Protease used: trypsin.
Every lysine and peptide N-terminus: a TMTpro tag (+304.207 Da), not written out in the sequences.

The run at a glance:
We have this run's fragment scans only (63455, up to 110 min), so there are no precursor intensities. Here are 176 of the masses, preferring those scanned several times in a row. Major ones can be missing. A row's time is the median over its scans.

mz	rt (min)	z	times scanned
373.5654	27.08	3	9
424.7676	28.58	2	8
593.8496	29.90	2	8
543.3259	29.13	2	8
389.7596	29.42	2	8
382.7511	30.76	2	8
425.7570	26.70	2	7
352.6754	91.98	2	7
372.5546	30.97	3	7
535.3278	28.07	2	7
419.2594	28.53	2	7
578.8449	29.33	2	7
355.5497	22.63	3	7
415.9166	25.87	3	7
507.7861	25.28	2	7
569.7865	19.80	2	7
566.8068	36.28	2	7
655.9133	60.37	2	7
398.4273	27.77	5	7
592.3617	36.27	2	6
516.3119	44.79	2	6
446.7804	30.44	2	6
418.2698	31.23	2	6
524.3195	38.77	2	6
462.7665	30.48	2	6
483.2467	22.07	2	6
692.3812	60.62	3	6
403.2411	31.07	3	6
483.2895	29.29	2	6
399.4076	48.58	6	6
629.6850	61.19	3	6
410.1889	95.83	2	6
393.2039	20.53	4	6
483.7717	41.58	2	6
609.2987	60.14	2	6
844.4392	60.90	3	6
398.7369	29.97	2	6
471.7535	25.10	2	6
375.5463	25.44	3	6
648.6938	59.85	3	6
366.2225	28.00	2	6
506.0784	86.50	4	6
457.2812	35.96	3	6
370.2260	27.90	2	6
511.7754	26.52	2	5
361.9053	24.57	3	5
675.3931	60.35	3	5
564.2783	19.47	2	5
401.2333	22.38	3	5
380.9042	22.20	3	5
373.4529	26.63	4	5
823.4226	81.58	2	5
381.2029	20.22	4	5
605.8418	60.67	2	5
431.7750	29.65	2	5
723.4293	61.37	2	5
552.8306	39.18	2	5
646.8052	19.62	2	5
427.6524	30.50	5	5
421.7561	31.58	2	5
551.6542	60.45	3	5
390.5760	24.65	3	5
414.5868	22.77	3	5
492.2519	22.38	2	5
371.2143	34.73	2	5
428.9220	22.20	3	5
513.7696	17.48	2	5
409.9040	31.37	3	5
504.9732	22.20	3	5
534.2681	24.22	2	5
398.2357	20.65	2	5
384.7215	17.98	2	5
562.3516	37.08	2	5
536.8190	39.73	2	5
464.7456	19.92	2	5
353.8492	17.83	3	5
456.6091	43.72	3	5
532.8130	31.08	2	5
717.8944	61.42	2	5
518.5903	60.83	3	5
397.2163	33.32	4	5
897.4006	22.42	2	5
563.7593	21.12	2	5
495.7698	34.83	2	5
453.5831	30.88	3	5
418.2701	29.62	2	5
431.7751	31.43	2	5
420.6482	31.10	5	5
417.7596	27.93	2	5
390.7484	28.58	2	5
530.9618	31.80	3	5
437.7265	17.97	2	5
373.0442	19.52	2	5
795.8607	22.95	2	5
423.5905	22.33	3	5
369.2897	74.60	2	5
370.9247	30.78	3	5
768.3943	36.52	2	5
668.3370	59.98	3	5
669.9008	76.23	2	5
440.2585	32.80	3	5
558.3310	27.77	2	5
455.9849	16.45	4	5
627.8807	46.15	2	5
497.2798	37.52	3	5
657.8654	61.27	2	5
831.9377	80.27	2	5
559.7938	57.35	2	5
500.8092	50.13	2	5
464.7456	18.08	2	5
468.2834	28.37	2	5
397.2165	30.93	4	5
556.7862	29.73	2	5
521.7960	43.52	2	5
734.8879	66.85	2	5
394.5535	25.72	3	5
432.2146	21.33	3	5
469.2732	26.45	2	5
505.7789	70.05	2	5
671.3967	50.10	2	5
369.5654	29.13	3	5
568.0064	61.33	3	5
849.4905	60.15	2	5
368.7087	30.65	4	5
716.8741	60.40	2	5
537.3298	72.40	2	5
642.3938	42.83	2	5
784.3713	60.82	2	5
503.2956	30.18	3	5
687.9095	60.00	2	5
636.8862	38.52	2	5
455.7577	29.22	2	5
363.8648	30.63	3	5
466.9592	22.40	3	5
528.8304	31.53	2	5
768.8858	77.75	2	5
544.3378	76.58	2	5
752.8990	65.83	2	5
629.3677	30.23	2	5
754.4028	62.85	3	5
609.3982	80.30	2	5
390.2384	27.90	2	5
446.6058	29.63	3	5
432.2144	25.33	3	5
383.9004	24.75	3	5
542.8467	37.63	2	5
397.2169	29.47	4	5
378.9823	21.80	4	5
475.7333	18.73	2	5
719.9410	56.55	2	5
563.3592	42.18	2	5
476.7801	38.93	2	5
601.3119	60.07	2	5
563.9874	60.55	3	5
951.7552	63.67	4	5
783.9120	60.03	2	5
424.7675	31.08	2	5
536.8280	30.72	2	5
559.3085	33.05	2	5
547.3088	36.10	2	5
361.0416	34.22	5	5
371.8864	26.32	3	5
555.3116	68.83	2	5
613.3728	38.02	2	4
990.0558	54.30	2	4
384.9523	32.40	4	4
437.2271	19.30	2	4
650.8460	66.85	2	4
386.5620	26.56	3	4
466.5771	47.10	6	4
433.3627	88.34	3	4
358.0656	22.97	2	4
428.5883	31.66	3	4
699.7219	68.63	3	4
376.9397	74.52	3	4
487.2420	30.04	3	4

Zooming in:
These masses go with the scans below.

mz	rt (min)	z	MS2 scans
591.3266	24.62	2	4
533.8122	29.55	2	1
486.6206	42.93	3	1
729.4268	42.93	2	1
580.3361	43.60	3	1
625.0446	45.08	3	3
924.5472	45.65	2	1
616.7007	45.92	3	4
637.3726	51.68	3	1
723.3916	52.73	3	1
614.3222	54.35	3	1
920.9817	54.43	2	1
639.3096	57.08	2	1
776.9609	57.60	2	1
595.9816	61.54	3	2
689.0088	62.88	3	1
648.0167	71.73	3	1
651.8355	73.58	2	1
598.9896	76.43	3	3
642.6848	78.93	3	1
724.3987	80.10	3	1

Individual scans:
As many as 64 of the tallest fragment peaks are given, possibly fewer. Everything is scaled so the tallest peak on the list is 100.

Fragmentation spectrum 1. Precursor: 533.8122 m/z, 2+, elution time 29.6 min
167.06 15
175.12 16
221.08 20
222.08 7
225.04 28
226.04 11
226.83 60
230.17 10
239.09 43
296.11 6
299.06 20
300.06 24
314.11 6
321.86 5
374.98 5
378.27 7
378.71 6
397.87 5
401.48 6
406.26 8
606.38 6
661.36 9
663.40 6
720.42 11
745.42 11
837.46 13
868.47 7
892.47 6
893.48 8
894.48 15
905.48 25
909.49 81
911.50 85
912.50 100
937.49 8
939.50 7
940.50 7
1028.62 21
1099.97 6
First choice: TISGGTAR, probability 90%
Peak annotations: y1 at 175.12; y7 at 661.36; b1 at 406.26; b3 at 606.38; b4 at 663.40; b5 at 720.42

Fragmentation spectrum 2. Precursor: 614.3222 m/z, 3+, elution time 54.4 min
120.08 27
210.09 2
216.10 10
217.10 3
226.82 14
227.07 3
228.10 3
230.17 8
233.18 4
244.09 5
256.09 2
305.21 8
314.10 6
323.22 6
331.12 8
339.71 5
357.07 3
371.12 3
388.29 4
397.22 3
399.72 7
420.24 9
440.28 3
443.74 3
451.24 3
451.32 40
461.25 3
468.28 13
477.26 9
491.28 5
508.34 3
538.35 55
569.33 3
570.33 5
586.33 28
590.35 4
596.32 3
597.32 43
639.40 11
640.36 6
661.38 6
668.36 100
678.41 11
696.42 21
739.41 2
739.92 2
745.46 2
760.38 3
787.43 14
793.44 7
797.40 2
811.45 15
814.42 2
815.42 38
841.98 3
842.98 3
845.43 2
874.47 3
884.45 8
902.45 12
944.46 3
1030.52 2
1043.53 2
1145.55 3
First choice: YEAFSQDGTSK, probability 99%
Peak annotations: y1 at 451.32; y2 at 538.35; y3 at 639.40; y4 at 696.42; y5 at 811.45; b1 at 468.28; b2 at 597.32; b3 at 668.36; b4 at 815.42; b5 at 902.45; b6 at 1030.52; b7 at 1145.55; y4-18 at 678.41; y4-18^2+ at 339.71; y5-18 at 793.44; y5-18^2+ at 397.22; y6-18^2+ at 461.25; b5-18 at 884.45; a1 at 440.28; a2 at 569.33; a3 at 640.36; a4 at 787.43; a5 at 874.47; internal SQ at 216.10; internal QD at 244.09; internal SQD at 331.12; immonium F at 120.08; cleaved tag at 305.21

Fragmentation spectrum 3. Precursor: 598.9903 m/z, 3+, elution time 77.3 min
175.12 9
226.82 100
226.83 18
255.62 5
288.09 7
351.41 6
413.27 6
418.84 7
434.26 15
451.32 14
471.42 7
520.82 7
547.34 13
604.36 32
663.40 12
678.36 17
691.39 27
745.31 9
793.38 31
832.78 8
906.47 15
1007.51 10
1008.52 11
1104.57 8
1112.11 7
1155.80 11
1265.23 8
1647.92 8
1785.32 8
First choice: ELGSPTLN(+0.98)ENLFR, probability 98%
Peak annotations: y1 at 175.12; y5 at 678.36; y6 at 793.38; y7 at 906.47; y8 at 1007.51; y9 at 1104.57; b1 at 434.26; b2 at 547.34; b3 at 604.36; b4 at 691.39; a4 at 663.40; y8 M+1 at 1008.52

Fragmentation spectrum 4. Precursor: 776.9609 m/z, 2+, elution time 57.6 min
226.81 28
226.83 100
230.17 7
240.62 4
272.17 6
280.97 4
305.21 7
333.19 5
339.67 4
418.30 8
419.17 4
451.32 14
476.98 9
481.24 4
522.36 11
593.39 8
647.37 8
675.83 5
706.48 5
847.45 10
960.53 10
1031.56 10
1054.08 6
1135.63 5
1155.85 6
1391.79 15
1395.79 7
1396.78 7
First choice: LNDEAIAAK, probability 99%
Peak annotations: y1 at 451.32; y2 at 522.36; y3 at 593.39; y4 at 706.48; y8 at 1135.63; b1 at 418.30; b3 at 647.37; b5 at 847.45; b6 at 960.53; b7 at 1031.56; cleaved tag at 305.21

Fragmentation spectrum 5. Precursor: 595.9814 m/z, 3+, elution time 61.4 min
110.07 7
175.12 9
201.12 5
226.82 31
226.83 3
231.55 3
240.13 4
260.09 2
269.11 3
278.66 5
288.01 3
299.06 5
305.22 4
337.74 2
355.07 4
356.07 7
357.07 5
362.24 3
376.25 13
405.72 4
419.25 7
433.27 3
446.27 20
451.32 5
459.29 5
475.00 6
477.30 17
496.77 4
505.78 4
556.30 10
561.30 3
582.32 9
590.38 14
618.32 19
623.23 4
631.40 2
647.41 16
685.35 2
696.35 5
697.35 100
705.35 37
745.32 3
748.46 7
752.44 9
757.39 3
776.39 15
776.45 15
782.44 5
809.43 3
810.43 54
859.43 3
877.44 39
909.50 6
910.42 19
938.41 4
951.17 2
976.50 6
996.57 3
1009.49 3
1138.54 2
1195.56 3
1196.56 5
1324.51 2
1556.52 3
First choice: GGYDLVTASGDASLR, probability 99%
Peak annotations: y1 at 175.12; y4 at 446.27; y5 at 561.30; y6 at 618.32; y7 at 705.35; y8 at 776.39; y9 at 877.44; y10 at 976.50; b1 at 362.24; b3 at 582.32; b4 at 697.35; b5 at 810.43; b6 at 909.50; y9-18 at 859.43; a5 at 782.44; internal VT at 201.12; internal SGD at 260.09; cleaved tag at 305.22

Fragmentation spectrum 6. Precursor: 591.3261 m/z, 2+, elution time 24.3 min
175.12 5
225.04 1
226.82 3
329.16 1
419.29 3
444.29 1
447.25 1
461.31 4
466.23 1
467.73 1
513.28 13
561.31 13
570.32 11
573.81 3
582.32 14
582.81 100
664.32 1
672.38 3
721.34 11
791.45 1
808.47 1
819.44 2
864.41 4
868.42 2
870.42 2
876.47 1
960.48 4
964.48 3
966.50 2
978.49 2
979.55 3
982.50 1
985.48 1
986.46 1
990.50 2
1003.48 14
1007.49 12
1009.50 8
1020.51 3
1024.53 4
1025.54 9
First choice: RGGGGFGGGR, probability 90%
Peak annotations: y1 at 175.12; y8 at 664.32; y9 at 721.34; b1 at 461.31; b7^2+ at 447.25; y4-17 at 329.16; b5-17 at 672.38; b6-17 at 819.44; b7-17 at 876.47; precursor-18^2+ at 582.32; precursor-17^2+ at 582.81

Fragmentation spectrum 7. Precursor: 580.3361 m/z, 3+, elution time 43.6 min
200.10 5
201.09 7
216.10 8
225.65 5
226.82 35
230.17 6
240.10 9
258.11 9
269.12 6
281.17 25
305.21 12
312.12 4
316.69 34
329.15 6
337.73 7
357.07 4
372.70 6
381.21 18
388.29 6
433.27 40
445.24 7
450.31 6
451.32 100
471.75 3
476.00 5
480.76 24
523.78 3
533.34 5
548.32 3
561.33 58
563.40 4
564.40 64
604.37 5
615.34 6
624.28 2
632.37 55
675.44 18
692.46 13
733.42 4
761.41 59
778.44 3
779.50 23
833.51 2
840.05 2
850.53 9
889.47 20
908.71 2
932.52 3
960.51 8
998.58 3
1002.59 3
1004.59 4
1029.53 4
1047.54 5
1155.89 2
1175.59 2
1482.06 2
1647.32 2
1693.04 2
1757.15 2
First choice: QQAEQASQLK, probability 99%
Peak annotations: y1 at 451.32; y2 at 564.40; y3 at 692.46; y4 at 779.50; y5 at 850.53; b1 at 433.27; b2 at 561.33; b3 at 632.37; b4 at 761.41; b5 at 889.47; b6 at 960.51; b7 at 1047.54; b8 at 1175.59; y3-17 at 675.44; b3-17 at 615.34; b7-18 at 1029.53; a2 at 533.34; a3 at 604.37; a4 at 733.42; internal QA at 200.10; internal AE at 201.09; internal SQ at 216.10; internal EQ-18 at 240.10; internal EQ at 258.11; internal QAE at 329.15; cleaved tag at 305.21

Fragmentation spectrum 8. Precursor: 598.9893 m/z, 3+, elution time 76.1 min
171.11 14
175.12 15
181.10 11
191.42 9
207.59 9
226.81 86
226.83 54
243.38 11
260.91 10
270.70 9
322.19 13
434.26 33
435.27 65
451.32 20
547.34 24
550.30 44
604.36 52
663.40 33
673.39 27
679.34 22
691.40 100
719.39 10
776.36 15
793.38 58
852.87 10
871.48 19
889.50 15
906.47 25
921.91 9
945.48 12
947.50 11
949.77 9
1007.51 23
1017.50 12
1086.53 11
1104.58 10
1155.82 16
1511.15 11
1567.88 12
Same precursor as scan 3. A modification may sit on another residue here, which would move the fragments between the two sites. The peaks in common include scan 3's b1, b2, b3, b4, y1, y6, y7 and y8.
First choice: ELGSPTLNEN(+0.98)LFR, probability 99%
Peak annotations: y1 at 175.12; y2 at 322.19; y3 at 435.27; y4 at 550.30; y5 at 679.34; y6 at 793.38; y7 at 906.47; y8 at 1007.51; b1 at 434.26; b2 at 547.34; b3 at 604.36; b4 at 691.40; b6 at 889.50; y6-17 at 776.36; b4-18 at 673.39; b6-18 at 871.48; a4 at 663.40; internal LG at 171.11

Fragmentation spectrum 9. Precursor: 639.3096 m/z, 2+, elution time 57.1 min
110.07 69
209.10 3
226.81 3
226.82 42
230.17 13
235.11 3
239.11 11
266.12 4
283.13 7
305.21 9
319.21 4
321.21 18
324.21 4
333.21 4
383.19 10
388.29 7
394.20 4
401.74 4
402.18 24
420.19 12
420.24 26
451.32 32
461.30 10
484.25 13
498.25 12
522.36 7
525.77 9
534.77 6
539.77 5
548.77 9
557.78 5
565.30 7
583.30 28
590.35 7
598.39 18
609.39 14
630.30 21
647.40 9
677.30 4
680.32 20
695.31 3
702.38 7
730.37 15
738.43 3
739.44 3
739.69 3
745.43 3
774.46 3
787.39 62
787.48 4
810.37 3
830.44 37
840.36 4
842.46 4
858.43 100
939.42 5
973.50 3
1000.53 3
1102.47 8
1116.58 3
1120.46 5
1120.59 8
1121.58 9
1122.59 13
First choice: DYFGAHTY, probability 99%
Peak annotations: y2 at 283.13; y3 at 420.19; y6 at 695.31; b1 at 420.24; b2 at 583.30; b3 at 730.37; b4 at 787.39; b5 at 858.43; b6^2+ at 498.25; b7^2+ at 548.77; y3-18 at 402.18; y6-18 at 677.30; y7-18 at 840.36; b2-18 at 565.30; b7-18^2+ at 539.77; a3 at 702.38; a5 at 830.44; precursor-18^2+ at 630.30; internal AH at 209.10; internal HT at 239.11; internal GAH at 266.12; immonium H at 110.07; cleaved tag at 305.21

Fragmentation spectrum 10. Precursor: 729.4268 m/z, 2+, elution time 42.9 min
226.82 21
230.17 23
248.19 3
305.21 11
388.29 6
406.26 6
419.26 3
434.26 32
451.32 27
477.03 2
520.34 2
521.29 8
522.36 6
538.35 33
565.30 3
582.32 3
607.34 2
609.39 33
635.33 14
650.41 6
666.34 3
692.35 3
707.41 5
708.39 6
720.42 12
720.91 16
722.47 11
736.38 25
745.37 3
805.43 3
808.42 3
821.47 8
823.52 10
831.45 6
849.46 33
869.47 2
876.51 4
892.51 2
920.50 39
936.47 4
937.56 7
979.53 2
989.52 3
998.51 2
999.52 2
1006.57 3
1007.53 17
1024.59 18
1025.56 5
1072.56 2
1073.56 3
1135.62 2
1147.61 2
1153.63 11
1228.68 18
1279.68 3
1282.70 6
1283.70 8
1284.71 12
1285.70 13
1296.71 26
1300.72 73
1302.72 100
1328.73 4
First choice: ESNTLASK, probability 99%
Peak annotations: y1 at 451.32; y2 at 538.35; y3 at 609.39; y4 at 722.47; y5 at 823.52; y6 at 937.56; y7 at 1024.59; b1 at 434.26; b2 at 521.29; b3 at 635.33; b4 at 736.38; b5 at 849.46; b6 at 920.50; b7 at 1007.53; y2-18 at 520.34; y7-18 at 1006.57; b5-18 at 831.45; b7-18 at 989.52; a1 at 406.26; a3 at 607.34; a4 at 708.39; a5 at 821.47; a6 at 892.51; precursor-18^2+ at 720.42; precursor-17^2+ at 720.91; cleaved tag at 305.21
Another precursor seems to contribute: EMTAAQAK/2 at m/z 729.42, with y2 at 522.36; b2 at 565.30; y3 at 650.41; b3 at 666.34; b5 at 808.42; b6 at 936.47

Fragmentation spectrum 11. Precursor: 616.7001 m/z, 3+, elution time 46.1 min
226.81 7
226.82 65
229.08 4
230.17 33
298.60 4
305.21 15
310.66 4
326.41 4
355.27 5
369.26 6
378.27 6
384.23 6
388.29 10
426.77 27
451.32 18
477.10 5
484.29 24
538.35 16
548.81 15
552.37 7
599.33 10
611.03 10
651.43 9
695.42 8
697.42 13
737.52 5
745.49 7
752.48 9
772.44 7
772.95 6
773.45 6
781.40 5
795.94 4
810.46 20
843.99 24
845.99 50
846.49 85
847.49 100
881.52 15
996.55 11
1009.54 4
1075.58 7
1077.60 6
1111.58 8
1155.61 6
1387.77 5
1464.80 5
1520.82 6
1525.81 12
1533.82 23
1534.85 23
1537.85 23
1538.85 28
First choice: KDDETLSK, probability 99%
Peak annotations: y1 at 451.32; y2 at 538.35; y3 at 651.43; y4 at 752.48; y5 at 881.52; y6 at 996.55; y7 at 1111.58; b1 at 737.52; b1^2+ at 369.26; b2^2+ at 426.77; b3^2+ at 484.29; b4^2+ at 548.81; b5^2+ at 599.33; cleaved tag at 305.21

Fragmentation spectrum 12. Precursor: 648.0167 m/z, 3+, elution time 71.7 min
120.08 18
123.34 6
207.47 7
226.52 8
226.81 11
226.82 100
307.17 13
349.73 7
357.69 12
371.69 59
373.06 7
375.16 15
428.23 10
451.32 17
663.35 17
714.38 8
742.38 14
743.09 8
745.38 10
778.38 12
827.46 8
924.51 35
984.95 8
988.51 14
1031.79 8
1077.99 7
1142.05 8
First choice: HNGEIVPLDDIM(+15.99)LR, probability 90%
Peak annotations: y5 at 663.35; y6 at 778.38; y8 at 988.51; b3^2+ at 307.17; b4 at 742.38; b4^2+ at 371.69; b5^2+ at 428.23; y7-64 at 827.46; y8-64 at 924.51; a4 at 714.38

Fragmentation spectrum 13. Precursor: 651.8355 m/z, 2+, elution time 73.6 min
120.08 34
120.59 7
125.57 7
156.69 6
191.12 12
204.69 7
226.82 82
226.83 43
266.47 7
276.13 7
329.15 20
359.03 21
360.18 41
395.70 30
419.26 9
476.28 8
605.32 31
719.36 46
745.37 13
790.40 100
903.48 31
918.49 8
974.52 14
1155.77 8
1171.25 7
First choice: NGENALAFY, probability 99%
Peak annotations: y2 at 329.15; b1 at 419.26; b2 at 476.28; b3 at 605.32; b4 at 719.36; b5 at 790.40; b6 at 903.48; b7 at 974.52; immonium F at 120.08

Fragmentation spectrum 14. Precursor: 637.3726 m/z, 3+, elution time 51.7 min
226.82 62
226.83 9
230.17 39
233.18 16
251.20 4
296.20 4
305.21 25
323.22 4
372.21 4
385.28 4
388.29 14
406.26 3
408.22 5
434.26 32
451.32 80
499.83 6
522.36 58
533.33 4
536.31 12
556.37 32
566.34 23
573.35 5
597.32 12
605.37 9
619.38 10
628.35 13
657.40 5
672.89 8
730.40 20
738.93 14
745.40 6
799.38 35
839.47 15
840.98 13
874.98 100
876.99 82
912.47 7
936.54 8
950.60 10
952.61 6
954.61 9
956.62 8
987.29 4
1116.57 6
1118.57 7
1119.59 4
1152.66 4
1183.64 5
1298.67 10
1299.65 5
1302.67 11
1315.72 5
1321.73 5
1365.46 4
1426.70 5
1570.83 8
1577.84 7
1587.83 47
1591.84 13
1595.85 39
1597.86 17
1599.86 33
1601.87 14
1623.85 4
First choice: EYSDLKDK, probability 99%
Peak annotations: y1 at 451.32; y2 at 566.34; y3^2+ at 499.83; y4^2+ at 556.37; y6^2+ at 657.40; y7^2+ at 738.93; b1 at 434.26; b2 at 597.32; b4 at 799.38; b5 at 912.47; b6^2+ at 672.89; b7^2+ at 730.40; y5-17^2+ at 605.37; a1 at 406.26; cleaved tag at 305.21

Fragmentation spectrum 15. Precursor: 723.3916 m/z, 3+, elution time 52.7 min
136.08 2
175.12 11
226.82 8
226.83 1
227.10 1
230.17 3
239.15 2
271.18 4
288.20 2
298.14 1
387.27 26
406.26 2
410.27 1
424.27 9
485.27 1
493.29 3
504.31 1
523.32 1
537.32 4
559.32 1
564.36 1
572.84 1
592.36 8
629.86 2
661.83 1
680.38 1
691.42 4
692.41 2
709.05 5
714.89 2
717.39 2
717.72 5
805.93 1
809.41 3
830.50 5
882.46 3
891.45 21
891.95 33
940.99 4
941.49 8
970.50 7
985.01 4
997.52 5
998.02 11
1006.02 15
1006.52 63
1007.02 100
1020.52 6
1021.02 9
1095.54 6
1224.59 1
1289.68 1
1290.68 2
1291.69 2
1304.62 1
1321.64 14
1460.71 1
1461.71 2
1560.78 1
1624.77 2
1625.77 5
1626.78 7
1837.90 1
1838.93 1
First choice: TSVVRPEANTSYGDVIR, probability 99%
Peak annotations: y1 at 175.12; y2 at 288.20; y3 at 387.27; y5 at 559.32; y7 at 809.41; y10 at 1095.54; y11 at 1224.59; y12 at 1321.64; b1 at 406.26; b2 at 493.29; b3 at 592.36; b4 at 691.42; b5^2+ at 424.27; b7^2+ at 537.32; b8^2+ at 572.84; b9^2+ at 629.86; b10^2+ at 680.38; b14^2+ at 891.45; b15^2+ at 940.99; y2-17 at 271.18; y4-17 at 485.27; y12-17 at 1304.62; y13-17 at 1460.71; b5-17 at 830.50; b11-18^2+ at 714.89; a3 at 564.36; precursor-18^3+ at 717.39; precursor-17^3+ at 717.72; internal PEA at 298.14; immonium Y at 136.08; b14^2+ M+1 at 891.95; b15^2+ M+1 at 941.49; y13-17 M+1 at 1461.71

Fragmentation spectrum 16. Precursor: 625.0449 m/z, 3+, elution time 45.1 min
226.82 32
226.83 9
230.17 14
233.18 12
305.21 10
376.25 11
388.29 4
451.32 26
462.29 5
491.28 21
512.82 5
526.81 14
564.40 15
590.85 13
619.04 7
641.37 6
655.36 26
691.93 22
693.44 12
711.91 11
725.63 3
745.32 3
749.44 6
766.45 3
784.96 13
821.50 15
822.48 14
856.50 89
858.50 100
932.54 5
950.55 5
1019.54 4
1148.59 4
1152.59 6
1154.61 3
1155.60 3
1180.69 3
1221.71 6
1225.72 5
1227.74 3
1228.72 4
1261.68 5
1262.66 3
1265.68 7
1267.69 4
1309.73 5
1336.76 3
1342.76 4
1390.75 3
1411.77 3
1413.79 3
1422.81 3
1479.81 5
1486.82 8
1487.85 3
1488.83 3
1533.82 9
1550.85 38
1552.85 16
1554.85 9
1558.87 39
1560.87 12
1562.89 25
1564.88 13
First choice: ADKEQEIK, probability 99%
Peak annotations: y1 at 451.32; y2 at 564.40; y3 at 693.44; y4 at 821.50; y5 at 950.55; y6^2+ at 691.93; y7^2+ at 749.44; b1 at 376.25; b2 at 491.28; b3^2+ at 462.29; b4^2+ at 526.81; b5^2+ at 590.85; b6 at 1309.73; b6^2+ at 655.36; b7 at 1422.81; b7^2+ at 711.91; y5-18 at 932.54; precursor-18^3+ at 619.04; cleaved tag at 305.21

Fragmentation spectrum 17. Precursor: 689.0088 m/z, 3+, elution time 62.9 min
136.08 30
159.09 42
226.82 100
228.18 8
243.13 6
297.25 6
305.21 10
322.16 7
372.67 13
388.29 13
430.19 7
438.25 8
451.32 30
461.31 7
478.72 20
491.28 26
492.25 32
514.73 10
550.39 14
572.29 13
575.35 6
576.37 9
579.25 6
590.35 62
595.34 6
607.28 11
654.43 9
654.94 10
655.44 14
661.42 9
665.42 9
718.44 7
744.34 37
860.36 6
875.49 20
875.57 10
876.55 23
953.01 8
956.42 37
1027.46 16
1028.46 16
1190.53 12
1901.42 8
First choice: GEVVWYAPDHDYGPR, probability 99%
Peak annotations: y4 at 492.25; y5 at 607.28; y6 at 744.34; y6^2+ at 372.67; y7^2+ at 430.19; y8 at 956.42; y8^2+ at 478.72; y9 at 1027.46; y10 at 1190.53; b2 at 491.28; b3 at 590.35; b5 at 875.49; immonium Y at 136.08; immonium W at 159.09; cleaved tag at 305.21; y9 M+1 at 1028.46

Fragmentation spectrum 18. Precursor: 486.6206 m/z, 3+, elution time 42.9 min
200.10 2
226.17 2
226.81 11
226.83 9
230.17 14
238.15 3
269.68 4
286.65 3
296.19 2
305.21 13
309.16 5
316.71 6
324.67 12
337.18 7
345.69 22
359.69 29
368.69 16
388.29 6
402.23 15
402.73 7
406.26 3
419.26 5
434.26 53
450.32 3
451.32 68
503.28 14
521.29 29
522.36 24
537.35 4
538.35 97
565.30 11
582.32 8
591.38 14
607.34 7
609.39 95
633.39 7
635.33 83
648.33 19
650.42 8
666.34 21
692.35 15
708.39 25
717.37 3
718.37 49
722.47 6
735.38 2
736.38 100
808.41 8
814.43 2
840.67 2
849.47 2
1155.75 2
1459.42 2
Same neutral mass as scan 10, at another charge and at about the same time. Shared peaks include scan 10's b2, b3, b4, b5, y1, y2, y3 and y4.
First choice: ESNTLASK, probability 99%
Peak annotations: y1 at 451.32; y1^2+ at 226.17; y2 at 538.35; y2^2+ at 269.68; y3 at 609.39; y4 at 722.47; b1 at 434.26; b2 at 521.29; b3 at 635.33; b4 at 736.38; b5 at 849.47; y3-18 at 591.38; y3-18^2+ at 296.19; b2-18 at 503.28; b4-18 at 718.37; a1 at 406.26; a3 at 607.34; a4 at 708.39; cleaved tag at 305.21

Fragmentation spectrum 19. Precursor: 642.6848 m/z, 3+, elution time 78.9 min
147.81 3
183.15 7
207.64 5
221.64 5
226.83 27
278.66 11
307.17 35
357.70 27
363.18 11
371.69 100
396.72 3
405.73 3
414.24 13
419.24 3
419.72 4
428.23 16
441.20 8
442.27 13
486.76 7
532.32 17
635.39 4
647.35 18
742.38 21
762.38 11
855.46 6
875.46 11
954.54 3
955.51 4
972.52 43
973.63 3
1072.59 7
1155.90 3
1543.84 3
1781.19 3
Against scan 12, the neutral mass is about 16.00 Da lighter. The peaks in common include scan 12's b3^2+, b4, b4^2+ and b5^2+. Shifted by that mass: scan 12's y5 to 647.35, y6 to 762.38, y8 to 972.52.
First choice: HNGEIVPLDDIMLR, probability 99%
Peak annotations: y3 at 419.24; y4 at 532.32; y5 at 647.35; y6 at 762.38; y7 at 875.46; y8 at 972.52; y8^2+ at 486.76; b1 at 442.27; b1^2+ at 221.64; b2^2+ at 278.66; b3^2+ at 307.17; b4 at 742.38; b4^2+ at 371.69; b5 at 855.46; b5^2+ at 428.23; b6 at 954.54; b4-17^2+ at 363.18; b5-17^2+ at 419.72; internal PLDD at 441.20

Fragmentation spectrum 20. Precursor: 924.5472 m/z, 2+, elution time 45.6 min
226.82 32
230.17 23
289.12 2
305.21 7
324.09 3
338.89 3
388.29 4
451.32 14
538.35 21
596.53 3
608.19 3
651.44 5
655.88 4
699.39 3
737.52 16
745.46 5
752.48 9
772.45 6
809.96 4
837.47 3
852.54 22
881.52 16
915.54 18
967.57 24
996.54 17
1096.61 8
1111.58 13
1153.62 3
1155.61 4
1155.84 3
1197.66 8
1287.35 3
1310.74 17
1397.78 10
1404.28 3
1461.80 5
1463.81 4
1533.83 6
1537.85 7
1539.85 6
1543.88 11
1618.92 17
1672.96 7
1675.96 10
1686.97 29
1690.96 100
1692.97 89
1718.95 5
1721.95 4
Same neutral mass as scan 11, at another charge and at about the same time. Shared peaks include scan 11's b1, y1, y2, y3, y4, y5, y6 and y7.
First choice: KDDETLSK, probability 99%
Peak annotations: y1 at 451.32; y2 at 538.35; y3 at 651.44; y4 at 752.48; y5 at 881.52; y6 at 996.54; y7 at 1111.58; b1 at 737.52; b2 at 852.54; b3 at 967.57; b4 at 1096.61; b5 at 1197.66; b6 at 1310.74; b6^2+ at 655.88; b7 at 1397.78; b7^2+ at 699.39; precursor-18^2+ at 915.54; cleaved tag at 305.21

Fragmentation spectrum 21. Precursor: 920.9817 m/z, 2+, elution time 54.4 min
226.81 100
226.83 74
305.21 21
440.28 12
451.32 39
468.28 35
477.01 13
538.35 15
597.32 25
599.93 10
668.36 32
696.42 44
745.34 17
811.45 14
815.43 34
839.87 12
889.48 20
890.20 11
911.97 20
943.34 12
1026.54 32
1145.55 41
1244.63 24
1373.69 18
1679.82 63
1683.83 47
The same neutral mass as scan 2, in a different charge state and at about the same time. The peaks in common include that scan's b2, b3, b4, b7, y1, y2, y4 and y5.
First choice: YEAFSQDGTSK, probability 99%
Peak annotations: y1 at 451.32; y2 at 538.35; y4 at 696.42; y5 at 811.45; y7 at 1026.54; y9 at 1244.63; y10 at 1373.69; b1 at 468.28; b2 at 597.32; b3 at 668.36; b4 at 815.43; b7 at 1145.55; a1 at 440.28; precursor-18^2+ at 911.97; cleaved tag at 305.21

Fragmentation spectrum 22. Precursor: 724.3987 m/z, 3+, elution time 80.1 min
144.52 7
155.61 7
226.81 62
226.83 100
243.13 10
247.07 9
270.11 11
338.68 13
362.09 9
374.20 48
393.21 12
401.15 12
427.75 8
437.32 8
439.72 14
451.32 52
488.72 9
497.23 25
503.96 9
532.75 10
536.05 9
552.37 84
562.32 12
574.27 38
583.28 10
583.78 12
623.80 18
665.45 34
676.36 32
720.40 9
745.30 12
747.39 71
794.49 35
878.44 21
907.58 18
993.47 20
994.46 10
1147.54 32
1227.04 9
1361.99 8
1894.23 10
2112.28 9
First choice: AGQ(+0.98)NAMDATVLEITK, probability 90%
Peak annotations: y1 at 451.32; y2 at 552.37; y3 at 665.45; y4 at 794.49; y5 at 907.58; b3 at 562.32; b4 at 676.36; b5 at 747.39; b6 at 878.44; b7 at 993.47; b9-18 at 1147.54; internal LE at 243.13; internal MD at 247.07

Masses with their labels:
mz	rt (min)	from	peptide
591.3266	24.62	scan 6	RGGGGFGGGR
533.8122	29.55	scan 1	TISGGTAR
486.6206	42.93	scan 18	ESNTLASK
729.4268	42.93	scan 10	ESNTLASK
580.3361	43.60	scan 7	QQAEQASQLK
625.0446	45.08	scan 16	ADKEQEIK
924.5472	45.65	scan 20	KDDETLSK
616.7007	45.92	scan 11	KDDETLSK
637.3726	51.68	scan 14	EYSDLKDK
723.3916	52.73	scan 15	TSVVRPEANTSYGDVIR
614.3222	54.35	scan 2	YEAFSQDGTSK
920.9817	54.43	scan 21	YEAFSQDGTSK
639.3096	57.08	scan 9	DYFGAHTY
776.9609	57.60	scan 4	LNDEAIAAK
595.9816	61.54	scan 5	GGYDLVTASGDASLR
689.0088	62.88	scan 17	GEVVWYAPDHDYGPR
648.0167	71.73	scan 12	HNGEIVPLDDIM(+15.99)LR
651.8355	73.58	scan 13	NGENALAFY
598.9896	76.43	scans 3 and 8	ELGSPTLNEN(+0.98)LFR
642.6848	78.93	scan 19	HNGEIVPLDDIMLR
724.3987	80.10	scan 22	AGQ(+0.98)NAMDATVLEITK